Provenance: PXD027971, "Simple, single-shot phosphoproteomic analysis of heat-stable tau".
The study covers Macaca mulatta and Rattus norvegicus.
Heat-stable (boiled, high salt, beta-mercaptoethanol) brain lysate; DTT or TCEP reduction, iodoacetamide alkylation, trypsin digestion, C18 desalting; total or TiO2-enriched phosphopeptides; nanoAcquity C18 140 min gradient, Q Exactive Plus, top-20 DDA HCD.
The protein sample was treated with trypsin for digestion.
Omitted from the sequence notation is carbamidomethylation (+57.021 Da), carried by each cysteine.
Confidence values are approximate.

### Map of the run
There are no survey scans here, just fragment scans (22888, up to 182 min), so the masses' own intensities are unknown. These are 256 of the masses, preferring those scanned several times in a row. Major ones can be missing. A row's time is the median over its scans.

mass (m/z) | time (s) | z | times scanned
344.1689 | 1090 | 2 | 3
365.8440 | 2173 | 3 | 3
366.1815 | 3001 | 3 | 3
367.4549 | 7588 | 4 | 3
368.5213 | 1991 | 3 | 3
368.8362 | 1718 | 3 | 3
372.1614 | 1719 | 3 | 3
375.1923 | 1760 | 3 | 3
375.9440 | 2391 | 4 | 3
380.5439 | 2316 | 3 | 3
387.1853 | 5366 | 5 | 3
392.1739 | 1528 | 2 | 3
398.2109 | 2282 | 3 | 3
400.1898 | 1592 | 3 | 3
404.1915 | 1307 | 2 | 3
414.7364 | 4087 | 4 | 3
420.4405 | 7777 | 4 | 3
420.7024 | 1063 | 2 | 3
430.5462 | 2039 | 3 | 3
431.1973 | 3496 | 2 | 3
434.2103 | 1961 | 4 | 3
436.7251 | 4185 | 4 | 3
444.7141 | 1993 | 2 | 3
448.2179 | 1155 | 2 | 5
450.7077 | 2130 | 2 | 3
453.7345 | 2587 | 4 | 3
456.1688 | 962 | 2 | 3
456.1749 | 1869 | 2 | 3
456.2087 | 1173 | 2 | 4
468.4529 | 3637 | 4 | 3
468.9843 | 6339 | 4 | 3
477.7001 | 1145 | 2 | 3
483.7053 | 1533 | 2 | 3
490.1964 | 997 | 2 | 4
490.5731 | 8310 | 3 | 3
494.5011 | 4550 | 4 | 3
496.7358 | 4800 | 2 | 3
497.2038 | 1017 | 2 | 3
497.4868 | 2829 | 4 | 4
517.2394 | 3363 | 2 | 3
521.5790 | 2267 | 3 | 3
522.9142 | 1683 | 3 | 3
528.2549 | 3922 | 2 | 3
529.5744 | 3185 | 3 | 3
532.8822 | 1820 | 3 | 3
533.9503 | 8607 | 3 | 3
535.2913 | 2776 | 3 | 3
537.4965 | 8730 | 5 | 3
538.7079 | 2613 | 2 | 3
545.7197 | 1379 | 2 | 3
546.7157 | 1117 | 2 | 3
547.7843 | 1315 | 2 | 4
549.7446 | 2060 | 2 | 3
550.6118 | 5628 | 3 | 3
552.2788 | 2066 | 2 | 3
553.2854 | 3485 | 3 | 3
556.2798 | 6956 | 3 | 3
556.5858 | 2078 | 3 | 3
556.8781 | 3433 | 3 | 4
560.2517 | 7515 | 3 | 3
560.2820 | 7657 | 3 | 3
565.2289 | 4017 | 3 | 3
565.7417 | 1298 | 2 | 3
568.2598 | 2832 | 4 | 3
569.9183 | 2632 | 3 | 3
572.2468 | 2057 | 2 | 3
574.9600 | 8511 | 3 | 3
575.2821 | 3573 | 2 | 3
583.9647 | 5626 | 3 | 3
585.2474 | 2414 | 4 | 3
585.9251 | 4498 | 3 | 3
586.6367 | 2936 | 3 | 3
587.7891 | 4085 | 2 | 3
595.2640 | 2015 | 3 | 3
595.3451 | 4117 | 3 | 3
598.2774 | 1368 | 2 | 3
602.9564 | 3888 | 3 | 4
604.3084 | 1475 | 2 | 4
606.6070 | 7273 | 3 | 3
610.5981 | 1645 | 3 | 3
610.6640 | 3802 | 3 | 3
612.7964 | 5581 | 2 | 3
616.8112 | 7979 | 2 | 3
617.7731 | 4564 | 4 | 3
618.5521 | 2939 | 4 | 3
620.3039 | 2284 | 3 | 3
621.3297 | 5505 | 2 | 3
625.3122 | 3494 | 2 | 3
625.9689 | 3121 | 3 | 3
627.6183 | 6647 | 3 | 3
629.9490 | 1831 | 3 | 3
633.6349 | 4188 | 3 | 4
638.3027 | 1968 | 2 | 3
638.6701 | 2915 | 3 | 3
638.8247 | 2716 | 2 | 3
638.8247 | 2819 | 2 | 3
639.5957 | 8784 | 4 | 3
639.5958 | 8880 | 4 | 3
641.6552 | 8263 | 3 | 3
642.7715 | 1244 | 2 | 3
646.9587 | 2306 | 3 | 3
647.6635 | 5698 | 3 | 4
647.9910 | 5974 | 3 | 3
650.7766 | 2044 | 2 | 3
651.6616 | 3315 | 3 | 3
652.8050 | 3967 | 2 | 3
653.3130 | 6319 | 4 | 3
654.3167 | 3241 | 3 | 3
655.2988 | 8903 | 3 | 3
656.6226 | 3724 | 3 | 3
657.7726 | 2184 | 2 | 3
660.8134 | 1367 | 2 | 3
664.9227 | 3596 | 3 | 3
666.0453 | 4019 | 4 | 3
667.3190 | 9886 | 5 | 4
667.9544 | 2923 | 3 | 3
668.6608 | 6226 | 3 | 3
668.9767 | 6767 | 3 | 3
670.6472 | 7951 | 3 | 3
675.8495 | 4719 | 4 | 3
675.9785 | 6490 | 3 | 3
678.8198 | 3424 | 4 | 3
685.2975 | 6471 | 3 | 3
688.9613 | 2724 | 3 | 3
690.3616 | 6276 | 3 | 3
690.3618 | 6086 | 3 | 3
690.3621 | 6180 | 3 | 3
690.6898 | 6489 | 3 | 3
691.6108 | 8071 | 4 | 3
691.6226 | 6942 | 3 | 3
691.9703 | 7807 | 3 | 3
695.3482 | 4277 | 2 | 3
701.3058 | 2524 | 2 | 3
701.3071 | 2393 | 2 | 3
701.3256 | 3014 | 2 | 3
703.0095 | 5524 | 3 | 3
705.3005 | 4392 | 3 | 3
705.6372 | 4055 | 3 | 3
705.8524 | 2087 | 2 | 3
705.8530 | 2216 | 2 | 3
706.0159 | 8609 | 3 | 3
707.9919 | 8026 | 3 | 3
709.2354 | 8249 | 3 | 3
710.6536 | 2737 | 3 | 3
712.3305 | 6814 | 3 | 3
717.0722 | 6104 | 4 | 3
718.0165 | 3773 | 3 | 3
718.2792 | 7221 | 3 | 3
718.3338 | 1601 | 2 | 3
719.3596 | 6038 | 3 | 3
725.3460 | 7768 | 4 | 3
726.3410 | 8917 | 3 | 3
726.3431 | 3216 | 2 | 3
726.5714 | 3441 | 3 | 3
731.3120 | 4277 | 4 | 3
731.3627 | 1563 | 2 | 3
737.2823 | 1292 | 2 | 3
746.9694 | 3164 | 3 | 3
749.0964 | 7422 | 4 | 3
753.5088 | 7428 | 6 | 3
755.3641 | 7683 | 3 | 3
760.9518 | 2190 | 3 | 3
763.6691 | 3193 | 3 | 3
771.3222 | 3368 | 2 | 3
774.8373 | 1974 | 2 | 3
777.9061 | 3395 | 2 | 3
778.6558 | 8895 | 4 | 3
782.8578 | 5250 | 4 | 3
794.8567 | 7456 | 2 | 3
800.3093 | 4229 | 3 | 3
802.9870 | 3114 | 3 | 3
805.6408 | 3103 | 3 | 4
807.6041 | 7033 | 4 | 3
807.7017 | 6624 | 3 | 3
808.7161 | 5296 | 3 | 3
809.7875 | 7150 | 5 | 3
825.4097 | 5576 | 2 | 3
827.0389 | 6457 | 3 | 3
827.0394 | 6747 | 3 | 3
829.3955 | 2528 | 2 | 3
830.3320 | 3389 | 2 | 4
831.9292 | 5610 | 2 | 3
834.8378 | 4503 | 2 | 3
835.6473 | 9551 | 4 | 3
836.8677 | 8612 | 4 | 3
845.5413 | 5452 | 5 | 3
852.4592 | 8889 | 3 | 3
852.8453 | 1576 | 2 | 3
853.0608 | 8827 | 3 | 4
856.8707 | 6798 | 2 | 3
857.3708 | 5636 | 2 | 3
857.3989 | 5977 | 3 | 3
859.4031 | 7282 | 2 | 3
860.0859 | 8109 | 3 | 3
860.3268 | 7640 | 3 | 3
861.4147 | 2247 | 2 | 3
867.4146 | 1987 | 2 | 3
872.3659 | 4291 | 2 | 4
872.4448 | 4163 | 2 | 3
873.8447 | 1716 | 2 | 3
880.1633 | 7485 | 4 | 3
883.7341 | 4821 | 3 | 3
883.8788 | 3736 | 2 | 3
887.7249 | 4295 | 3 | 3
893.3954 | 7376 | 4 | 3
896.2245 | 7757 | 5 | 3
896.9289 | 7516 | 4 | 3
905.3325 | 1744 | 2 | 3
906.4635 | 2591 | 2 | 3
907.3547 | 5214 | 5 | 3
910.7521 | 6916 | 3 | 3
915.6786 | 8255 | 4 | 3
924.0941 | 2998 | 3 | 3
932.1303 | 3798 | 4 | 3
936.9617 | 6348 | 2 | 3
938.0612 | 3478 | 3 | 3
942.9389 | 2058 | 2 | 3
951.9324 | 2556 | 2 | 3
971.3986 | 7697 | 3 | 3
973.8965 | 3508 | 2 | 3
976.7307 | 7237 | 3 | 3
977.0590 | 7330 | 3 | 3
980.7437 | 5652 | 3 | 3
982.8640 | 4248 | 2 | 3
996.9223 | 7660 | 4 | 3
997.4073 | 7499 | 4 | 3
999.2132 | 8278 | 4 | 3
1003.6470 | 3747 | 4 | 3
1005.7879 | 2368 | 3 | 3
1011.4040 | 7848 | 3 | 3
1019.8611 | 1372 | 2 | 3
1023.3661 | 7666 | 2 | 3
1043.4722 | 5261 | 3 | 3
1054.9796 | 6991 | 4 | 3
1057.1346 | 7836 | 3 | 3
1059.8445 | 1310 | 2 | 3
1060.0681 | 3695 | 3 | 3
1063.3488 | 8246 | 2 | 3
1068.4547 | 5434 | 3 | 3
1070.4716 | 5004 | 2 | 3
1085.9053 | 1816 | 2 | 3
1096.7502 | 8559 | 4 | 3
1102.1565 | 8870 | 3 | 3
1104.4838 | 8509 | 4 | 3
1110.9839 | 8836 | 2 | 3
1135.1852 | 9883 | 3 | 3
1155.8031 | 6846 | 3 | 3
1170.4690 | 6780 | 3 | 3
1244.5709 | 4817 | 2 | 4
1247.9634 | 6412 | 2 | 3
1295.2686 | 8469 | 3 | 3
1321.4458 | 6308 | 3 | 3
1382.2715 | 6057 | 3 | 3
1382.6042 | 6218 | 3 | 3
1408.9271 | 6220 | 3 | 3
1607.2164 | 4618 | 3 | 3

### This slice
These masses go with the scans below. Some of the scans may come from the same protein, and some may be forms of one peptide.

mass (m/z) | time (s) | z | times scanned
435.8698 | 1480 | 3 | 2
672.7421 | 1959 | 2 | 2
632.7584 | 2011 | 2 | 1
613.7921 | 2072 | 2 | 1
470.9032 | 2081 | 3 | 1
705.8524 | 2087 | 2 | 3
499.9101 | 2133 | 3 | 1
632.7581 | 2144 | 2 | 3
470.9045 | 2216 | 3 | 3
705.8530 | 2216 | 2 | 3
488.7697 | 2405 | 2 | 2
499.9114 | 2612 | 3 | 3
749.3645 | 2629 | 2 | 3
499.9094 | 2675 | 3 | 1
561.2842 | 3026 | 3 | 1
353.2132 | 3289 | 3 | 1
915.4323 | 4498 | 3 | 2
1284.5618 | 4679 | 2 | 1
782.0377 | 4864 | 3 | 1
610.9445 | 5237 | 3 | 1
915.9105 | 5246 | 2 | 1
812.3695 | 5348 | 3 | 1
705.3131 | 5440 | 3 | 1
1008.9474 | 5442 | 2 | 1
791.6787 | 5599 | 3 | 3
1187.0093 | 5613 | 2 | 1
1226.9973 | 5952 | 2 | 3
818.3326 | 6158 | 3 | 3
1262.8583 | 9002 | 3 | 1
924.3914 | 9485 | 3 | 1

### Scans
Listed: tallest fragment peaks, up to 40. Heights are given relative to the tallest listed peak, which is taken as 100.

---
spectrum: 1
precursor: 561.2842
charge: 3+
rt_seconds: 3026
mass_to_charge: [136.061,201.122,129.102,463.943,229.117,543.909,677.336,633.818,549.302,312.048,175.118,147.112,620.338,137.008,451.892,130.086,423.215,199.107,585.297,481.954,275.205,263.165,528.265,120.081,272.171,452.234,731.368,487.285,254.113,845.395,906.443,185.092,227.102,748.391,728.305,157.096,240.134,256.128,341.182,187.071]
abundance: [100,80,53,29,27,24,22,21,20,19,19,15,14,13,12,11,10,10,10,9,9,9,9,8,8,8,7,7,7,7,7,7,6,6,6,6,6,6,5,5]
Call: KTTATSGESAQAPSAFK
Estimated probability: 0.90
What each peak is:
  120.081 immonium F
  129.102 y1-H2O
  130.086 y1-NH3
  147.112 y1
  157.096 b3-H2O++
  549.302 y5
  620.338 y6
  731.368 y7-NH3
  748.391 y7
  845.395 b9-H2O

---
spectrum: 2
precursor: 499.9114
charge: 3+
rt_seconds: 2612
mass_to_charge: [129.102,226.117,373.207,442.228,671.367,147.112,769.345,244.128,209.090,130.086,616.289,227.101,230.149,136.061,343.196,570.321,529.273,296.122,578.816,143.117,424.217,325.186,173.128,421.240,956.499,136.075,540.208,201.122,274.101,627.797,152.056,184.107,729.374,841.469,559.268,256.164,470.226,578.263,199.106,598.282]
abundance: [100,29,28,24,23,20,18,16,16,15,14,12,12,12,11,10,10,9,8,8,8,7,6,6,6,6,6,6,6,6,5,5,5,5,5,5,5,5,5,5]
Call: DKVTDGITKS[Phospho]PEK
Estimated probability: 0.99
What each peak is:
  129.102 y1-H2O
  130.086 y1-NH3
  147.112 y1
  173.128 internal VT-CO
  201.122 internal VT
  226.117 b2-H2O
  227.101 b2-NH3
  230.149 internal TK
  244.128 b2
  274.101 internal TDG
  325.186 b3-H2O
  343.196 b3
  373.207 y3
  421.240 y8-H3PO4++
  442.228 y4-H3PO4
  470.226 y8++
  529.273 y10-H3PO4++
  540.208 y4
  559.268 b5
  570.321 y5-H3PO4
  578.263 y10++
  578.816 y11-H3PO4++
  598.282 b6-H2O
  616.289 b6
  627.797 y11++
  671.367 y6-H3PO4
  729.374 b7
  769.345 y6
  841.469 y8-H3PO4
  956.499 y9-H3PO4

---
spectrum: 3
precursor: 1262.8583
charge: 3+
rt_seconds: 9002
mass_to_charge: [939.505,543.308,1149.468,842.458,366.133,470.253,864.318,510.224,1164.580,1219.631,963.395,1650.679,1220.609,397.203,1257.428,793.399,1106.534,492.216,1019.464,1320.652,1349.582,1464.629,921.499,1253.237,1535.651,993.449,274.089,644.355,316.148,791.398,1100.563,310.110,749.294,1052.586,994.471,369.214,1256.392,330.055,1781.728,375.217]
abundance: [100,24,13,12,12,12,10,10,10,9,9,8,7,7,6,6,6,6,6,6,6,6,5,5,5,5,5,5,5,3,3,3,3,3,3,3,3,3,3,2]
Call: TETYDDYKDETTIDDSIMDADSLWVDTQDDDR
Estimated probability: 0.90
What each peak is:
  749.294 y6
  864.318 y7
  963.395 y8
  1149.468 y9
  1349.582 y11
  1464.629 y12
  1535.651 y13
  1650.679 y14
  1781.728 y15

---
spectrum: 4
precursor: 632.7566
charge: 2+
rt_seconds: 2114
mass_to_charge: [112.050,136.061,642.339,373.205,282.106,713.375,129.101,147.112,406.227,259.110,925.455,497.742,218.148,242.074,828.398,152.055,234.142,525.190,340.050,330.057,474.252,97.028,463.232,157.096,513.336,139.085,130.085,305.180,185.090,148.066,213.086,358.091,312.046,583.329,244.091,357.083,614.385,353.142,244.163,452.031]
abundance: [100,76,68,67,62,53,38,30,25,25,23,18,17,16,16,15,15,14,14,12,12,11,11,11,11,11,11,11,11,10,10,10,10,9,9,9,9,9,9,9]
Call: DGS[Phospho]PDAPATPEK
Estimated probability: 0.99
What each peak is:
  129.101 y1-H2O
  130.085 y1-NH3
  147.112 y1
  242.074 b3-H3PO4
  340.050 b3
  373.205 y3
  463.232 y9++
  474.252 y4
  497.742 y10-H3PO4++
  525.190 b6-H3PO4
  642.339 y6
  713.375 y7
  828.398 y8
  925.455 y9

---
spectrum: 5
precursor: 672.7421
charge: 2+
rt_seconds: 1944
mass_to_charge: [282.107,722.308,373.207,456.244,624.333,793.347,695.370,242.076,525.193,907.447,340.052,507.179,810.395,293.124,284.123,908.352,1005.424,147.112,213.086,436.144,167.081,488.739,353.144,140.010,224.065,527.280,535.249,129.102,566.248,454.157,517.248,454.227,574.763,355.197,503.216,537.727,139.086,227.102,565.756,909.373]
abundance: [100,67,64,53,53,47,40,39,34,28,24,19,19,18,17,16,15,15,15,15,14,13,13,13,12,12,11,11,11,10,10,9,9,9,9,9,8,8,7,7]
Relative to scan 4, this peptide measures about 79.97 Da heavier. The peaks in common include scan 4's b3, y1 and y3. Moved by the same mass, divided by the ion's charge: scan 4's y6 to 722.308, y7 to 793.347, y9 to 1005.424, y9++ to 503.216.
Call: DGS[Phospho]PDAPAT[Phospho]PEK
Estimated probability: 0.99
What each peak is:
  129.102 y1-H2O
  147.112 y1
  213.086 internal PD
  227.102 internal PE
  242.076 b3-H3PO4
  284.123 internal PDA
  340.052 b3
  353.144 y6-NH3++
  355.197 y3-H2O
  373.207 y3
  454.157 b5-H3PO4
  454.227 y9-H3PO4++
  456.244 y4-H3PO4
  503.216 y9++
  525.193 b6-H3PO4
  527.280 y5-H3PO4
  537.727 y10-H3PO4++
  624.333 y6-H3PO4
  695.370 y7-H3PO4
  722.308 y6
  793.347 y7
  810.395 y8-H3PO4
  907.447 y9-H3PO4
  1005.424 y9

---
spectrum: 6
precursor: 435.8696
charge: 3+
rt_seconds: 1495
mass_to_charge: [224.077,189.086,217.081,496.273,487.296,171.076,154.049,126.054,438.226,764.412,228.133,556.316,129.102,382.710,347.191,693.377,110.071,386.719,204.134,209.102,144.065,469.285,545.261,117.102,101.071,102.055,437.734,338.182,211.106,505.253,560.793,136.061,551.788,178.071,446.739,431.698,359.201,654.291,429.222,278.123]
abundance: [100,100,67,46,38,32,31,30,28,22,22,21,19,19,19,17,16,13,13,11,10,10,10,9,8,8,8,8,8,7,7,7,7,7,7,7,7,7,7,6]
Call: SEVQAHS[Phospho]PSRK
Estimated probability: 0.98
What each peak is:
  101.071 immonium Q
  102.055 immonium E
  110.071 immonium H
  129.102 y1-H2O
  189.086 a2
  209.102 internal AH
  217.081 b2
  228.133 internal VQ
  347.191 y6-H3PO4++
  382.710 y7-H3PO4++
  431.698 y7++
  446.739 y8-H3PO4++
  469.285 y4-H2O
  487.296 y4
  496.273 y9-H3PO4++
  545.261 y9++
  556.316 y5-H3PO4
  560.793 y10-H3PO4++
  654.291 y5
  693.377 y6-H3PO4
  764.412 y7-H3PO4

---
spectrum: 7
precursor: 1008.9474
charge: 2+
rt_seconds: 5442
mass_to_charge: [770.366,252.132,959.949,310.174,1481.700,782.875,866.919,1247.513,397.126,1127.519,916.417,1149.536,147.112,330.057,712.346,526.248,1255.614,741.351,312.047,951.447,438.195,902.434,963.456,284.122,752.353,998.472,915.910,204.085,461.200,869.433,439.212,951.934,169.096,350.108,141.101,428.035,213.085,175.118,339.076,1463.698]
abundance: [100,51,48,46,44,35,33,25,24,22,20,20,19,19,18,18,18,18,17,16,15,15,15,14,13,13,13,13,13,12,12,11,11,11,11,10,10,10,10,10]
Call: DAPAT[Phospho]PEKEEVPFSEYK
Estimated probability: 0.99
What each peak is:
  141.101 internal AP-CO
  147.112 y1
  169.096 internal AP
  284.122 b3
  310.174 y2
  350.108 internal PAT[Phospho]
  438.195 b5-H3PO4
  439.212 y3
  461.200 internal PFSE
  526.248 y4
  712.346 internal PEKEEV
  741.351 y12++
  752.353 y6-H2O
  770.366 y6
  782.875 y13-H3PO4++
  866.919 y15-H3PO4++
  869.433 y7
  902.434 y16-H3PO4++
  915.910 y15++
  916.417 y15++ M+1
  959.949 p-H3PO4++
  998.472 y8
  1127.519 y9
  1149.536 b11-H3PO4
  1247.513 b11
  1255.614 y10
  1463.698 y12-H2O
  1481.700 y12

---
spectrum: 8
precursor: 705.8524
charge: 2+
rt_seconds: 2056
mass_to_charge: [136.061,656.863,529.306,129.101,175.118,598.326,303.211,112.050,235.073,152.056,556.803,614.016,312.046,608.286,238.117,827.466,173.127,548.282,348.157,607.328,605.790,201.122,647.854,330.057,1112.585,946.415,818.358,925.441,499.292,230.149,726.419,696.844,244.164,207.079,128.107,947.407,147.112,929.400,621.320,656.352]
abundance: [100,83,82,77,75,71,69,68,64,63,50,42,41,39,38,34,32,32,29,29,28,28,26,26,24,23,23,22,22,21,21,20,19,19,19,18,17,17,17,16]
Call: VTDGITKS[Phospho]PEKR
Estimated probability: 0.99
What each peak is:
  173.127 a2
  175.118 y1
  201.122 b2
  230.149 internal TK
  303.211 y2
  499.292 y9-H3PO4++
  529.306 y4
  548.282 y9++
  556.803 y10-H3PO4++
  598.326 y5-H3PO4
  605.790 y10++
  607.328 y11-H3PO4++
  656.863 p-H3PO4++
  696.844 p-H2O++
  726.419 y6-H3PO4
  827.466 y7-H3PO4
  925.441 y7

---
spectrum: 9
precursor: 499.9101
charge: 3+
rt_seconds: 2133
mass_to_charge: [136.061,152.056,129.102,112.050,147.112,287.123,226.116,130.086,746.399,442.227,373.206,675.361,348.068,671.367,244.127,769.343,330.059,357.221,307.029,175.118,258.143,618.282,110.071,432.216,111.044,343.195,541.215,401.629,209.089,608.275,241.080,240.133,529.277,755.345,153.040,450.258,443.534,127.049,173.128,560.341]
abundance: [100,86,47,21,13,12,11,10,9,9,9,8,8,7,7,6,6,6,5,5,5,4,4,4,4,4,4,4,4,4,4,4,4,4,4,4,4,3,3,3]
Same precursor as scan 2, but 8 min earlier. Recurring here: scan 2's b2, b3, y1, y3 and y6.
Call: DKVTDGITKS[Phospho]PEK
Estimated probability: 0.95
What each peak is:
  129.102 y1-H2O
  130.086 y1-NH3
  147.112 y1
  226.116 b2-H2O
  244.127 b2
  258.143 y2-H2O
  343.195 b3
  373.206 y3
  442.227 y4-H3PO4
  529.277 y10-H3PO4++
  671.367 y6-H3PO4
  769.343 y6

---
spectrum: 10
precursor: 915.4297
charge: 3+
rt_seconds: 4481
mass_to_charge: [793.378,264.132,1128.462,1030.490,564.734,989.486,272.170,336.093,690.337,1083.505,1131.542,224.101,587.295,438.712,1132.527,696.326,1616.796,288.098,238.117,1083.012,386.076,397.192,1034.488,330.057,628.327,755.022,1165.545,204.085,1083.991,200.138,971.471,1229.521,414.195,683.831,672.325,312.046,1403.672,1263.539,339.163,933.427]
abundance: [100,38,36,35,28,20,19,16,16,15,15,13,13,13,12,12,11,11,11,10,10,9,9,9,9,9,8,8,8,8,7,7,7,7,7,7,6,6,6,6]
Call: AGKSGTSTPTTPGSTAITPGT[Phospho]PPSYSSR
Estimated probability: 0.90
What each peak is:
  336.093 internal PGT[Phospho]
  397.192 y7++
  414.195 internal PGSTA
  438.712 y8-H3PO4++
  564.734 y10++
  672.325 b8-H2O
  690.337 b8
  696.326 y6
  793.378 y7
  933.427 y9-H3PO4
  971.471 b11-H2O
  989.486 b11
  1030.490 y10-H3PO4
  1128.462 y10
  1131.542 y11-H3PO4
  1229.521 y11
  1616.796 b18

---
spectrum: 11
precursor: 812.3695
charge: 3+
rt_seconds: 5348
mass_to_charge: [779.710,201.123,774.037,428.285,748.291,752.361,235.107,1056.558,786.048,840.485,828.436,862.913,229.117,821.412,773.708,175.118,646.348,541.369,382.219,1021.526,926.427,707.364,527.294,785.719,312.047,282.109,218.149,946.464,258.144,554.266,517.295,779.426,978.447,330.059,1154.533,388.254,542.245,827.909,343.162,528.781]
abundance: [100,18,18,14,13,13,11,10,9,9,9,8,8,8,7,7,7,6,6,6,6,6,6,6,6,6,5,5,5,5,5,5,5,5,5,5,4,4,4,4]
Call: RGVS[Phospho]GDREENSFSLNSSISSAR
Estimated probability: 0.90
What each peak is:
  175.118 y1
  382.219 b4-H3PO4
  554.266 b6-H3PO4
  707.364 y7
  779.710 p-H3PO4+++
  821.412 y8
  978.447 y18++
  1021.526 y10

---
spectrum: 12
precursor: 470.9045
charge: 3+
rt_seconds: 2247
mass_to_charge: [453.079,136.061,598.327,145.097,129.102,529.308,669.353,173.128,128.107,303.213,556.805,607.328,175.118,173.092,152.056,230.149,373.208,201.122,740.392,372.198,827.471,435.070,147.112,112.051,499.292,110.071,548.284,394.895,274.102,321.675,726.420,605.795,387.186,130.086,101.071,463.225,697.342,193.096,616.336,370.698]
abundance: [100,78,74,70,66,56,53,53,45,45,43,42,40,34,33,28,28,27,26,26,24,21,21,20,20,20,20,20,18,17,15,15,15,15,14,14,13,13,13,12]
Same neutral mass as scan 8, at another charge, but 3 min later. Shared peaks include scan 8's b2, y1, y2, y4, y9++ and y10++.
Call: VTDGITKS[Phospho]PEKR
Estimated probability: 0.95
What each peak is:
  173.128 a2
  175.118 y1
  201.122 b2
  274.102 internal TDG
  303.213 y2
  387.186 internal TDGI
  463.225 y7++
  499.292 y9-H3PO4++
  529.308 y4
  548.284 y9++
  556.805 y10-H3PO4++
  598.327 y5-H3PO4
  605.795 y10++
  607.328 y11-H3PO4++
  726.420 y6-H3PO4
  827.471 y7-H3PO4

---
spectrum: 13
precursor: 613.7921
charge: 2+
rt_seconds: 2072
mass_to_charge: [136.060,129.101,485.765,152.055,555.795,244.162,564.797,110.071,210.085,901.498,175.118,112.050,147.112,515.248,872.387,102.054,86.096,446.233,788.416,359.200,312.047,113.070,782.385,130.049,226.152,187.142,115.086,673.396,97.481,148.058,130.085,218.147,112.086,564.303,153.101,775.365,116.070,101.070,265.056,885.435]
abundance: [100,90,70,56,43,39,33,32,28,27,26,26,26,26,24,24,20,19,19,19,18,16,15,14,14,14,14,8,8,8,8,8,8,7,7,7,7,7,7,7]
Call: ESEVQAHSPSR
Estimated probability: 0.90
What each peak is:
  101.070 immonium Q
  102.054 a1
  110.071 immonium H
  112.086 immonium R-NH3
  175.118 y1
  359.200 y3
  446.233 y4
  782.385 y7

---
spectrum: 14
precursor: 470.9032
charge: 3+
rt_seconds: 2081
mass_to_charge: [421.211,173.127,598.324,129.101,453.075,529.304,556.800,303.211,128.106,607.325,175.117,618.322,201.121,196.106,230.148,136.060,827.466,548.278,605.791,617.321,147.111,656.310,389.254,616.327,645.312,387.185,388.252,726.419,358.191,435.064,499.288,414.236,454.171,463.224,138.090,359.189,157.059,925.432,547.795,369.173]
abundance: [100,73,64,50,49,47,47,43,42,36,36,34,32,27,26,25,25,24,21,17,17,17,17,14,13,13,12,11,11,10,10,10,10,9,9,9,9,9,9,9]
Same neutral mass as scan 8, at another charge and at about the same time. The peaks in common include that scan's b2, y1, y2, y4, y7, y9++ and y10++.
Call: VTDGITKS[Phospho]PEKR
Estimated probability: 0.95
What each peak is:
  173.127 a2
  175.117 y1
  201.121 b2
  230.148 internal TK
  303.211 y2
  387.185 internal TDGI
  414.236 y7-H3PO4++
  463.224 y7++
  499.288 y9-H3PO4++
  529.304 y4
  548.278 y9++
  556.800 y10-H3PO4++
  598.324 y5-H3PO4
  605.791 y10++
  607.325 y11-H3PO4++
  656.310 y11++
  726.419 y6-H3PO4
  827.466 y7-H3PO4
  925.432 y7

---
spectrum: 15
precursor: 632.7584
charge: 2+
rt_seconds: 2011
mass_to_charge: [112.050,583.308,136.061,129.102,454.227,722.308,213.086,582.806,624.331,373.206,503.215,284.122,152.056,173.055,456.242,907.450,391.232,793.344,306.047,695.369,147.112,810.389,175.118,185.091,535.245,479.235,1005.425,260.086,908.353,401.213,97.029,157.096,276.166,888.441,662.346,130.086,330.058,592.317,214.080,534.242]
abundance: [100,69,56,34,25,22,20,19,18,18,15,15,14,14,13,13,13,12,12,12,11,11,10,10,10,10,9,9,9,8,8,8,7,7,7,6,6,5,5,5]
Compared with scan 5, this peptide measures about 79.97 Da lighter. The peaks in common include scan 5's y1, y3, y6, y7, y9 and y9++. Moved by the same mass: that scan's b3 to 260.086.
Call: DGSPDAPAT[Phospho]PEK
Estimated probability: 0.99
What each peak is:
  129.102 y1-H2O
  130.086 y1-NH3
  147.112 y1
  173.055 b2
  260.086 b3
  284.122 internal PDA
  373.206 y3
  454.227 y9-H3PO4++
  456.242 y4-H3PO4
  503.215 y9++
  624.331 y6-H3PO4
  695.369 y7-H3PO4
  722.308 y6
  793.344 y7
  810.389 y8-H3PO4
  907.450 y9-H3PO4
  1005.425 y9

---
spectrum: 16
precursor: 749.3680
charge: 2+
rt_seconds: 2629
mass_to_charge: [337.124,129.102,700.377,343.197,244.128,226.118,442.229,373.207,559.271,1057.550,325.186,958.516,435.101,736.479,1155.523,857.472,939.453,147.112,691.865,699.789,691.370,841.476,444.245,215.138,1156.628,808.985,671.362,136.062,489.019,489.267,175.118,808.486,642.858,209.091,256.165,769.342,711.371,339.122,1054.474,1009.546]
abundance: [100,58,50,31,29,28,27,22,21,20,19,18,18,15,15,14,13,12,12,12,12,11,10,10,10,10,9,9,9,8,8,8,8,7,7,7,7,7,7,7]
Same neutral mass as scan 2, at another charge and at about the same time. Recurring here: scan 2's b2, b3, b5, y1, y3 and y6.
Call: DKVTDGITKS[Phospho]PEK
Estimated probability: 0.90
What each peak is:
  129.102 y1-H2O
  147.112 y1
  215.138 internal IT
  226.118 b2-H2O
  244.128 b2
  325.186 b3-H2O
  343.197 b3
  373.207 y3
  442.229 y4-H3PO4
  444.245 b4
  559.271 b5
  642.858 y12-H3PO4++
  700.377 p-H3PO4++
  711.371 b7-H2O
  769.342 y6
  841.476 y8-H3PO4
  939.453 y8
  958.516 b9
  1054.474 y9
  1057.550 y10-H3PO4
  1155.523 y10

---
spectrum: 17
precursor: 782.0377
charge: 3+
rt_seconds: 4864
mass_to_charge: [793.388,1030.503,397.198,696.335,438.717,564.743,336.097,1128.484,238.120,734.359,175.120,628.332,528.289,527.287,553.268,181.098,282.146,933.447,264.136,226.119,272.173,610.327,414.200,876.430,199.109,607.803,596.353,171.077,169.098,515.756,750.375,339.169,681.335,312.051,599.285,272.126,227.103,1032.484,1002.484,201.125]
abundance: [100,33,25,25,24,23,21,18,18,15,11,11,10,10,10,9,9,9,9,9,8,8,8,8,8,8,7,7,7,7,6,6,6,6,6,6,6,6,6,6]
Compared with scan 10, the neutral mass is about 400.18 Da lighter. Recurring here: that scan's y6, y7, y7++, y10 and y10++.
Call: TSTPTTPGSTAITPGT[Phospho]PPSYSSR
Estimated probability: 0.90
What each peak is:
  171.077 b2-H2O
  175.120 y1
  181.098 internal TP-H2O
  199.109 internal TP
  264.136 internal PPS-H2O
  272.126 b3-H2O
  282.146 internal PPS
  336.097 internal PGT[Phospho]
  397.198 y7++
  414.200 internal PGSTA
  438.717 y8-H3PO4++
  515.756 y10-H3PO4++
  527.287 internal PGSTAI
  564.743 y10++
  599.285 y5
  696.335 y6
  793.388 y7
  876.430 y8-H3PO4
  933.447 y9-H3PO4
  1002.484 b11
  1030.503 y10-H3PO4
  1128.484 y10

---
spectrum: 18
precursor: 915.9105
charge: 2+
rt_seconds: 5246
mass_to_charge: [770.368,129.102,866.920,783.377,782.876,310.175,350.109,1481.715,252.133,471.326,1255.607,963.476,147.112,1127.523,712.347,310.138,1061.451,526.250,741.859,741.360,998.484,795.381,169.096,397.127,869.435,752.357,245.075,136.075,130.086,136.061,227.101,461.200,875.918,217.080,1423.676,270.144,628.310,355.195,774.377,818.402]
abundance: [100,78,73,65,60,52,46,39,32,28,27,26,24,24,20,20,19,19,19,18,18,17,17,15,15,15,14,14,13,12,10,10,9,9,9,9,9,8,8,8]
Compared with scan 7, this peptide measures about 186.07 Da lighter. Recurring here: that scan's y4, y6, y7, y8, y9, y10, y12 and y12++. Moved by the same mass: scan 7's b11 to 1061.451 (b9 here).
Call: PAT[Phospho]PEKEEVPFSEYK
Estimated probability: 0.99
What each peak is:
  129.102 y1-H2O
  130.086 y1-NH3
  136.075 immonium Y
  147.112 y1
  169.096 b2
  217.080 internal SE
  227.101 internal PE
  252.133 b3-H3PO4
  310.175 y2
  350.109 b3
  355.195 internal PEK
  461.200 internal PFSE
  526.250 y4
  628.310 y10++
  712.347 internal PEKEEV
  741.360 y12++
  741.859 y12++ M+1
  752.357 y6-H2O
  770.368 y6
  782.876 y13-H3PO4++
  783.377 y13-H3PO4++ M+1
  818.402 y14-H3PO4++
  866.920 p-H3PO4++
  869.435 y7
  963.476 b9-H3PO4
  998.484 y8
  1061.451 b9
  1127.523 y9
  1255.607 y10
  1423.676 b13-H3PO4
  1481.715 y12

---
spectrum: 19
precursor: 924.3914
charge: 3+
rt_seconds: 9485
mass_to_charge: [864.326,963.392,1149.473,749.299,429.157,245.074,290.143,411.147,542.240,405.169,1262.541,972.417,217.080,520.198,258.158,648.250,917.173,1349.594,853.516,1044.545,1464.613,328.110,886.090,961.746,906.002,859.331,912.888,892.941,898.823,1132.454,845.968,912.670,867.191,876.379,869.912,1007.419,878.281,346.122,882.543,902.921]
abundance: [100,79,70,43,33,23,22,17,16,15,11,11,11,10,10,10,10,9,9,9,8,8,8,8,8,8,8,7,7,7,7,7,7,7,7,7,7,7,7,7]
Compared with scan 3, the neutral mass is about 1015.40 Da lighter. The peaks in common include that scan's y6, y7, y8, y9, y11 and y12.
Call: DETTIDDSIMDADSLWVDTQDDDR
Estimated probability: 0.99
What each peak is:
  217.080 a2
  245.074 b2
  290.143 y2
  328.110 b3-H2O
  346.122 b3
  405.169 y3
  429.157 b4-H2O
  520.198 y4
  542.240 b5-H2O
  648.250 y5
  749.299 y6
  859.331 b8-H2O
  864.326 y7
  963.392 y8
  972.417 b9-H2O
  1132.454 y9-NH3
  1149.473 y9
  1262.541 y10
  1349.594 y11
  1464.613 y12

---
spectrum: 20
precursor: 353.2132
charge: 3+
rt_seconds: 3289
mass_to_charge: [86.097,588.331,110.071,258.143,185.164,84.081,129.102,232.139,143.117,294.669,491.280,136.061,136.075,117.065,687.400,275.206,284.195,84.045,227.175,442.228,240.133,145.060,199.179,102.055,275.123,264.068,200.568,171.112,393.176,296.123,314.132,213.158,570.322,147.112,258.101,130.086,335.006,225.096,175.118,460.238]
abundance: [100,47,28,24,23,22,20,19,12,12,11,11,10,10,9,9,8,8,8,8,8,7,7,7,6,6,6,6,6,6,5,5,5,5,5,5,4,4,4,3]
Call: SGILVPSEKK
Estimated probability: 0.99
What each peak is:
  84.045 immonium E-H2O
  84.081 immonium K-NH3
  86.097 immonium L/I
  102.055 immonium E
  117.065 a2
  129.102 y1-H2O
  130.086 y1-NH3
  143.117 internal GI-CO
  145.060 b2
  147.112 y1
  171.112 internal GI
  185.164 internal LV-CO
  199.179 internal IL-CO
  213.158 internal LV
  227.175 internal IL
  240.133 b3-H2O
  258.143 b3
  275.206 y2
  284.195 internal GIL
  294.669 y5++
  296.123 internal PSE-H2O
  314.132 internal PSE
  442.228 internal PSEK
  491.280 y4
  570.322 y5-H2O
  588.331 y5
  687.400 y6

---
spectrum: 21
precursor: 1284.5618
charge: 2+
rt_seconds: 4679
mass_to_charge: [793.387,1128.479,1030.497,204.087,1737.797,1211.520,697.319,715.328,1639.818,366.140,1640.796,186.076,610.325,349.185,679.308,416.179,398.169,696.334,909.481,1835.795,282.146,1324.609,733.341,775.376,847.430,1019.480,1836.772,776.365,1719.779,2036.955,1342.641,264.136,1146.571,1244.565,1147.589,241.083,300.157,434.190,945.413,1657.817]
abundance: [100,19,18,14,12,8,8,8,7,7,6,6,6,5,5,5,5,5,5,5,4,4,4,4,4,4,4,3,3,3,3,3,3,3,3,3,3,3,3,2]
Against scan 10, the neutral mass is about 176.16 Da lighter. Recurring here: that scan's y6, y7 and y10.
Call: SGTSTPTTPGSTAIT[Phospho]PGT[Phospho]PPSYSSR
Estimated probability: 0.85
What each peak is:
  264.136 internal PPS-H2O
  282.146 internal PPS
  300.157 internal TPT
  349.185 y3
  416.179 b5-H2O
  434.190 b5
  679.308 y6-NH3
  696.334 y6
  715.328 b8-H2O
  733.341 b8
  775.376 y7-H2O
  776.365 y7-NH3
  793.387 y7
  1030.497 y10-H3PO4
  1128.479 y10
  1211.520 y11-H3PO4
  1324.609 y12-H3PO4
  1737.797 y17-H3PO4
  2036.955 y20-H3PO4

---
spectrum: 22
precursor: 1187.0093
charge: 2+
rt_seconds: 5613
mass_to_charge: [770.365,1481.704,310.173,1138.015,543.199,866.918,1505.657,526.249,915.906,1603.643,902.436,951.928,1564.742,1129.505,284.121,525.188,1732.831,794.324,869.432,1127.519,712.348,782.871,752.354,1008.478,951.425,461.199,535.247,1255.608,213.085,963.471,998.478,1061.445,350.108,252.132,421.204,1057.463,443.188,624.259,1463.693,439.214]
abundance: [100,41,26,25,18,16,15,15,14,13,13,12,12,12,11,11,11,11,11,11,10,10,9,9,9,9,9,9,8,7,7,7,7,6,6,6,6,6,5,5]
Against scan 7, the neutral mass is about 356.12 Da heavier. The peaks in common include that scan's y4, y6, y7, y8, y9, y10, y12 and y15++. Moved by the same mass: scan 7's b11 to 1603.643 (b15 here).
Call: DGSPDAPAT[Phospho]PEKEEVPFSEYK
Estimated probability: 0.99
What each peak is:
  213.085 internal PD
  284.121 internal PDA
  310.173 y2
  350.108 internal PAT[Phospho]
  421.204 y3-H2O
  439.214 y3
  461.199 internal PFSE
  525.188 b6-H2O
  526.249 y4
  543.199 b6
  624.259 internal PFSEY
  712.348 internal PEKEEV
  752.354 y6-H2O
  770.365 y6
  782.871 y13-H3PO4++
  794.324 b9-H3PO4
  866.918 y15-H3PO4++
  869.432 y7
  902.436 y16-H3PO4++
  915.906 y15++
  951.425 y16++
  951.928 y16++ M+1
  998.478 y8
  1008.478 y18-H3PO4++
  1057.463 y18++
  1127.519 y9
  1138.015 p-H3PO4++
  1255.608 y10
  1463.693 y12-H2O
  1481.704 y12
  1505.657 b15-H3PO4
  1564.742 y13-H3PO4
  1603.643 b15
  1732.831 y15-H3PO4

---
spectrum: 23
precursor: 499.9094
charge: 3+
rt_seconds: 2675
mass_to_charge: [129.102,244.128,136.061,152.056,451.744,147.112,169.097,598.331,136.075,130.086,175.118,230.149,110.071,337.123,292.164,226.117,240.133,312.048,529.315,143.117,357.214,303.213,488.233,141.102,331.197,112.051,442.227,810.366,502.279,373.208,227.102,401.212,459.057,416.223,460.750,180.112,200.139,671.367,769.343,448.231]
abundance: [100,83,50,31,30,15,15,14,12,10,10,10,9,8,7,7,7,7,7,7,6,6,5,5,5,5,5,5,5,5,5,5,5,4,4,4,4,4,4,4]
Same precursor as scan 9, but 9 min later. Shared peaks include scan 9's b2, y1, y3 and y6.
Call: DKVTDGITKS[Phospho]PEK
Estimated probability: 0.85
Not ruled out: DKVTDGIT[Phospho]KSPEK - 0.05
What each peak is (top candidate):
  129.102 y1-H2O
  130.086 y1-NH3
  147.112 y1
  226.117 b2-H2O
  227.102 b2-NH3
  244.128 b2
  373.208 y3
  442.227 y4-H3PO4
  671.367 y6-H3PO4
  769.343 y6

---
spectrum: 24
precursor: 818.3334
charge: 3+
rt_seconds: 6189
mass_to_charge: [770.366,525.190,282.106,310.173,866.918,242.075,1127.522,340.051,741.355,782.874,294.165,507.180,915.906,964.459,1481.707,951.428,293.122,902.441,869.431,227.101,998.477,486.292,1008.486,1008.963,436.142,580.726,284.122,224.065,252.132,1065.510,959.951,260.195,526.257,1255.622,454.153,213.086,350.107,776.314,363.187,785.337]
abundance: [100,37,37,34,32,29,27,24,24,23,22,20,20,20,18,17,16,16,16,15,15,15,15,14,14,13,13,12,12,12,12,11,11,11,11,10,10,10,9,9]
Relative to scan 22, the neutral mass is about 79.97 Da heavier. The peaks in common include that scan's y6, y7, y8, y9, y10, y12, y15++ and y16++.
Call: DGS[Phospho]PDAPAT[Phospho]PEKEEVPFSEYK
Estimated probability: 0.99
What each peak is:
  213.086 internal PD
  227.101 internal PE
  242.075 b3-H3PO4
  284.122 internal PDA
  310.173 y2
  340.051 b3
  350.107 internal PAT[Phospho]
  454.153 b5-H3PO4
  525.190 b6-H3PO4
  741.355 y12++
  770.366 y6
  782.874 y13-H3PO4++
  866.918 y15-H3PO4++
  869.431 y7
  902.441 y16-H3PO4++
  915.906 y15++
  951.428 y16++
  959.951 y17-H3PO4++
  998.477 y8
  1008.486 y18-H3PO4++
  1127.522 y9
  1255.622 y10
  1481.707 y12

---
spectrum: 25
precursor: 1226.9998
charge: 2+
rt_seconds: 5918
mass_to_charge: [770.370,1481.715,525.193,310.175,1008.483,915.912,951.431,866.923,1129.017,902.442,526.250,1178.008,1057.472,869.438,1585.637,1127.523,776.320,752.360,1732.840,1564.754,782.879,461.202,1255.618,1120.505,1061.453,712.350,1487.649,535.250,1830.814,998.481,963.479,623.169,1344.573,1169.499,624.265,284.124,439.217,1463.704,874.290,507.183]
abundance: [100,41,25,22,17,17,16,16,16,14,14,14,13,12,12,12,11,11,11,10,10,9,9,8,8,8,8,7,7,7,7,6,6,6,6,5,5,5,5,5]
Same neutral mass as scan 24, in a different charge state, but 5 min earlier. The peaks in common include scan 24's y6, y7, y8, y9, y10, y12, y15++ and y16++.
Call: DGS[Phospho]PDAPAT[Phospho]PEKEEVPFSEYK
Estimated probability: 0.99
What each peak is:
  284.124 internal PDA
  310.175 y2
  439.217 y3
  461.202 internal PFSE
  525.193 b6-H3PO4
  526.250 y4
  623.169 b6
  624.265 internal PFSEY
  712.350 internal PEKEEV
  752.360 y6-H2O
  770.370 y6
  782.879 y13-H3PO4++
  866.923 y15-H3PO4++
  869.438 y7
  874.290 b9-H3PO4
  902.442 y16-H3PO4++
  915.912 y15++
  951.431 y16++
  998.481 y8
  1008.483 y18-H3PO4++
  1057.472 y18++
  1127.523 y9
  1178.008 p-H3PO4++
  1255.618 y10
  1463.704 y12-H2O
  1481.715 y12
  1564.754 y13-H3PO4
  1585.637 b15-H3PO4
  1732.840 y15-H3PO4
  1830.814 y15

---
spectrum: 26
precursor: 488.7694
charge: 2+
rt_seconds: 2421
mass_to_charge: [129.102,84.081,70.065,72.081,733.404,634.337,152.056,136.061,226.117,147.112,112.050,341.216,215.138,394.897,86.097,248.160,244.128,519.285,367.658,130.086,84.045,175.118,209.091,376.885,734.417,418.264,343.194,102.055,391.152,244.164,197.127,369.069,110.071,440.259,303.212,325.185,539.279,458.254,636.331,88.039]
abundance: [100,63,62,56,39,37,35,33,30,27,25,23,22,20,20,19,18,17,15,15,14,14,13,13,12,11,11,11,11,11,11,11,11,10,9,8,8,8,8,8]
Compared with scan 23, this peptide measures about 521.18 Da lighter. Shared peaks include scan 23's b2 and y1. Shifted by that mass: that scan's y6 to 248.160 (y2 here).
Call: DKVTDGITK
Estimated probability: 0.99
What each peak is:
  72.081 immonium V
  84.081 immonium K-NH3
  86.097 immonium L/I
  88.039 a1
  129.102 y1-H2O
  130.086 y1-NH3
  147.112 y1
  226.117 b2-H2O
  244.128 b2
  248.160 y2
  325.185 b3-H2O
  343.194 b3
  418.264 y4
  634.337 y6
  733.404 y7

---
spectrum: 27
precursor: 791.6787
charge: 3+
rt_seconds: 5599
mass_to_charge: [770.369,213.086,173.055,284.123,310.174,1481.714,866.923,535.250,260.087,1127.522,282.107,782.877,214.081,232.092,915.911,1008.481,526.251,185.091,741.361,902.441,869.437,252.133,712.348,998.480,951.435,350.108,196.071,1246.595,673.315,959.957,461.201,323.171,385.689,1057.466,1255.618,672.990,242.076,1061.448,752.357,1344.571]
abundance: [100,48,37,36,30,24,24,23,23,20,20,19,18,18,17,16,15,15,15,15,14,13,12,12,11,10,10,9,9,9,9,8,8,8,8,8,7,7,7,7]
Same neutral mass as scan 22, at another charge and at about the same time. Recurring here: scan 22's y7, y8, y9, y10, y12, y15++, y16++ and y18++.
Call: DGSPDAPAT[Phospho]PEKEEVPFSEYK
Estimated probability: 0.99
What each peak is:
  173.055 b2
  185.091 internal SP
  213.086 internal PD
  232.092 a3
  242.076 b3-H2O
  260.087 b3
  284.123 internal PDA
  310.174 y2
  350.108 internal PAT[Phospho]
  385.689 y6++
  461.201 internal PFSE
  526.251 y4
  673.315 y5
  712.348 internal PEKEEV
  741.361 y12++
  752.357 y6-H2O
  770.369 y6
  782.877 y13-H3PO4++
  866.923 y15-H3PO4++
  869.437 y7
  902.441 y16-H3PO4++
  915.911 y15++
  951.435 y16++
  959.957 y17-H3PO4++
  998.480 y8
  1008.481 y18-H3PO4++
  1057.466 y18++
  1127.522 y9
  1255.618 y10
  1481.714 y12

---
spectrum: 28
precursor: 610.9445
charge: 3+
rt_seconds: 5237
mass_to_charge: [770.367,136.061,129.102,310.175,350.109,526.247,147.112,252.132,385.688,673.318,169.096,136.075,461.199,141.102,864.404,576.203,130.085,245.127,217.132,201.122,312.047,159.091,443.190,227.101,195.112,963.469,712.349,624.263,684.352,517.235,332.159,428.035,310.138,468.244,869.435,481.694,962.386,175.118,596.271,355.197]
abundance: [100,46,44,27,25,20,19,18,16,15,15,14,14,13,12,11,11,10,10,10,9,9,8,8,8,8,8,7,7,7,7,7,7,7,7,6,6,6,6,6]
The same neutral mass as scan 18, in a different charge state and at about the same time. The peaks in common include that scan's b2, b3, y1, y2, y4, y6 and y7.
Call: PAT[Phospho]PEKEEVPFSEYK
Estimated probability: 0.99
What each peak is:
  129.102 y1-H2O
  130.085 y1-NH3
  136.075 immonium Y
  141.102 a2
  147.112 y1
  169.096 b2
  217.132 internal PF-CO
  227.101 internal PE
  245.127 internal PF
  252.132 b3-H3PO4
  310.175 y2
  332.159 internal PFS
  350.109 b3
  355.197 internal PEK
  385.688 y6++
  461.199 internal PFSE
  481.694 b8++
  526.247 y4
  576.203 b5
  624.263 internal PFSEY
  673.318 y5
  712.349 internal PEKEEV
  770.367 y6
  864.404 b8-H3PO4
  869.435 y7
  962.386 b8
  963.469 b9-H3PO4

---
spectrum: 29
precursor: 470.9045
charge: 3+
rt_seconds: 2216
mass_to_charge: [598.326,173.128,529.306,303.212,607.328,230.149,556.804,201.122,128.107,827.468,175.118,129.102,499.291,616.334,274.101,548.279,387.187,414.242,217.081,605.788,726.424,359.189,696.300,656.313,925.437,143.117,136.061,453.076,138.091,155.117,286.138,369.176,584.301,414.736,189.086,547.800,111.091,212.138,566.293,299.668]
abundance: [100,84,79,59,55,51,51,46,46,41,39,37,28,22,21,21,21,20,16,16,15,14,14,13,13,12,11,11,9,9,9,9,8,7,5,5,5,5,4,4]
Same precursor as scan 12. Recurring here: scan 12's b2, y1, y2, y4, y9++ and y10++.
Call: VTDGITKS[Phospho]PEKR
Estimated probability: 0.99
What each peak is:
  173.128 a2
  175.118 y1
  189.086 internal TD-CO
  201.122 b2
  212.138 internal TK-H2O
  217.081 internal TD
  230.149 internal TK
  274.101 internal TDG
  286.138 internal DGI
  299.668 y5-H3PO4++
  303.212 y2
  387.187 internal TDGI
  414.242 y3-H2O
  499.291 y9-H3PO4++
  529.306 y4
  548.279 y9++
  556.804 y10-H3PO4++
  598.326 y5-H3PO4
  605.788 y10++
  607.328 y11-H3PO4++
  656.313 y11++
  696.300 y5
  726.424 y6-H3PO4
  827.468 y7-H3PO4
  925.437 y7

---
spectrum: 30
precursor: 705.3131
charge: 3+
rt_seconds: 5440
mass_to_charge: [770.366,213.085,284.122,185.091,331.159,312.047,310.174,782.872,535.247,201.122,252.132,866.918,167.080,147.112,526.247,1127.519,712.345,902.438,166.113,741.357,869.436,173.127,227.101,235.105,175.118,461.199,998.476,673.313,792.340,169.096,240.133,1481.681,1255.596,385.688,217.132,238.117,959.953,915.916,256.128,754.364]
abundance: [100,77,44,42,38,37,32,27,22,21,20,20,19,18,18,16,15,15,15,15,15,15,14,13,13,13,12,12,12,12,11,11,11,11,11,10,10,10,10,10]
Relative to scan 7, the neutral mass is about 97.04 Da heavier. Recurring here: that scan's y2, y4, y6, y7, y8, y9, y12++ and y15++.
Call: PDAPAT[Phospho]PEKEEVPFSEYK
Estimated probability: 0.99
What each peak is:
  147.112 y1
  169.096 internal AP
  185.091 a2
  213.085 b2
  227.101 internal PE
  235.105 internal FS
  240.133 internal APA
  256.128 a3
  284.122 b3
  310.174 y2
  385.688 y6++
  461.199 internal PFSE
  526.247 y4
  535.247 b6-H3PO4
  673.313 y5
  712.345 internal PEKEEV
  741.357 y12++
  770.366 y6
  782.872 y13-H3PO4++
  866.918 y15-H3PO4++
  869.436 y7
  902.438 y16-H3PO4++
  915.916 y15++
  959.953 y17-H3PO4++
  998.476 y8
  1127.519 y9

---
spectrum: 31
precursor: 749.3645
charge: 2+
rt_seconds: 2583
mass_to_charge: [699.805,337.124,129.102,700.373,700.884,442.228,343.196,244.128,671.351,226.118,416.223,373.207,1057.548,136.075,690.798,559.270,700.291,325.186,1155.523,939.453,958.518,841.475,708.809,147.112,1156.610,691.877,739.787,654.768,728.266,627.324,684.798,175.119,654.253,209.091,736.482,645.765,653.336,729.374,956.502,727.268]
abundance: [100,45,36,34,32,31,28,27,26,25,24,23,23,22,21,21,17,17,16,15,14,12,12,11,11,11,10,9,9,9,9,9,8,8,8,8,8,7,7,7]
Same neutral mass as scan 2, at another charge and at about the same time. The peaks in common include that scan's b2, b3, b5, b7, y1 and y3.
Call: DKVTDGITKS[Phospho]PEK
Estimated probability: 0.98
What each peak is:
  129.102 y1-H2O
  147.112 y1
  226.118 b2-H2O
  244.128 b2
  325.186 b3-H2O
  343.196 b3
  373.207 y3
  442.228 y4-H3PO4
  559.270 b5
  627.324 b12-H3PO4++
  700.373 p-H3PO4++
  729.374 b7
  841.475 y8-H3PO4
  939.453 y8
  956.502 y9-H3PO4
  958.518 b9
  1057.548 y10-H3PO4
  1155.523 y10
  1156.610 y11-H3PO4

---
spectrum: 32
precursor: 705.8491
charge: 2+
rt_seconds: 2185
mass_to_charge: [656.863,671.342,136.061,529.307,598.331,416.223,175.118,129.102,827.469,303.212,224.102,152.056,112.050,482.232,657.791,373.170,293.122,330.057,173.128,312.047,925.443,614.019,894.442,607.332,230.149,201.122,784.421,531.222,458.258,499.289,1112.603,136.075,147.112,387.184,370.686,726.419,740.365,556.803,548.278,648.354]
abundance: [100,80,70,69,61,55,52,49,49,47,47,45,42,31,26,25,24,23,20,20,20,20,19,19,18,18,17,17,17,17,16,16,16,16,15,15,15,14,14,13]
Same neutral mass as scan 14, in a different charge state, but 2 min later. Shared peaks include that scan's b2, y1, y2, y4, y7 and y9++.
Call: VTDGITKS[Phospho]PEKR
Estimated probability: 0.90
What each peak is:
  173.128 a2
  175.118 y1
  201.122 b2
  230.149 internal TK
  303.212 y2
  373.170 b4
  387.184 internal TDGI
  499.289 y9-H3PO4++
  529.307 y4
  548.278 y9++
  556.803 y10-H3PO4++
  598.331 y5-H3PO4
  607.332 y11-H3PO4++
  656.863 p-H3PO4++
  726.419 y6-H3PO4
  784.421 b8-H3PO4
  827.469 y7-H3PO4
  925.443 y7
  1112.603 y10-H3PO4

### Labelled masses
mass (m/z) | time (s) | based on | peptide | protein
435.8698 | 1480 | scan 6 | SEVQAHS[Phospho]PSRK | Map2
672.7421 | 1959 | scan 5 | DGS[Phospho]PDAPAT[Phospho]PEK | Map2
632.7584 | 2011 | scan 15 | DGSPDAPAT[Phospho]PEK | Map2
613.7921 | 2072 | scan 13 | ESEVQAHSPSR | Map2
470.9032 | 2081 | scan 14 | VTDGITKS[Phospho]PEKR | Map2
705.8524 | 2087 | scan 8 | VTDGITKS[Phospho]PEKR | Map2
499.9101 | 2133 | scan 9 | DKVTDGITKS[Phospho]PEK | Map2
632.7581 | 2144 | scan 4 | DGS[Phospho]PDAPATPEK | Map2
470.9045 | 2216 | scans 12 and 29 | VTDGITKS[Phospho]PEKR | Map2
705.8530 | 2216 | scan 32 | VTDGITKS[Phospho]PEKR | Map2
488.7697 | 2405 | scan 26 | DKVTDGITK | Map2
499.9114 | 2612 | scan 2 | DKVTDGITKS[Phospho]PEK | Map2
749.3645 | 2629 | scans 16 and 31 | DKVTDGITKS[Phospho]PEK | Map2
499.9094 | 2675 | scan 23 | DKVTDGITKS[Phospho]PEK (site uncertain) | Map2
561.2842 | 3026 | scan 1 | KTTATSGESAQAPSAFK | Map2
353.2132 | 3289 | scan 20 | SGILVPSEKK | Map2
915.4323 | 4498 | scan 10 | AGKSGTSTPTTPGSTAITPGT[Phospho]PPSYSSR | Map2
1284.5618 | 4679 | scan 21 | SGTSTPTTPGSTAIT[Phospho]PGT[Phospho]PPSYSSR | Map2
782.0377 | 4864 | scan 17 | TSTPTTPGSTAITPGT[Phospho]PPSYSSR | Map2
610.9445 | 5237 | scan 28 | PAT[Phospho]PEKEEVPFSEYK | Map2
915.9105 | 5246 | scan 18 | PAT[Phospho]PEKEEVPFSEYK | Map2
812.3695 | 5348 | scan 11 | RGVS[Phospho]GDREENSFSLNSSISSAR | Map2
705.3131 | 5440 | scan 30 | PDAPAT[Phospho]PEKEEVPFSEYK | Map2
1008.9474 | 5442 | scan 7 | DAPAT[Phospho]PEKEEVPFSEYK | Map2
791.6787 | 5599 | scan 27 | DGSPDAPAT[Phospho]PEKEEVPFSEYK | Map2
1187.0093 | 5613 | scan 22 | DGSPDAPAT[Phospho]PEKEEVPFSEYK | Map2
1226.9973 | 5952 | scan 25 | DGS[Phospho]PDAPAT[Phospho]PEKEEVPFSEYK | Map2
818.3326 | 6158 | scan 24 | DGS[Phospho]PDAPAT[Phospho]PEKEEVPFSEYK | Map2
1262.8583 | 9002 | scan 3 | TETYDDYKDETTIDDSIMDADSLWVDTQDDDR | Map2
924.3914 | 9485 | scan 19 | DETTIDDSIMDADSLWVDTQDDDR | Map2

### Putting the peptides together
- Scans 1, 2, 3, 4, 5, 6, 7, 8, 9, 10, 11, 12, 13, 14, 15, 16, 17, 18, 19, 20, 21, 22, 23, 24, 25, 26, 27, 28, 29, 30, 31 and 32: 18 peptides of Microtubule-associated protein 2 (Map2, P15146, Rattus norvegicus). These scans cover residues 1351-1403, 1480-1491, 1512-1528, 1532-1545, 1559-1580, 1591-1618 and 1637-1646 of its 1861 residues.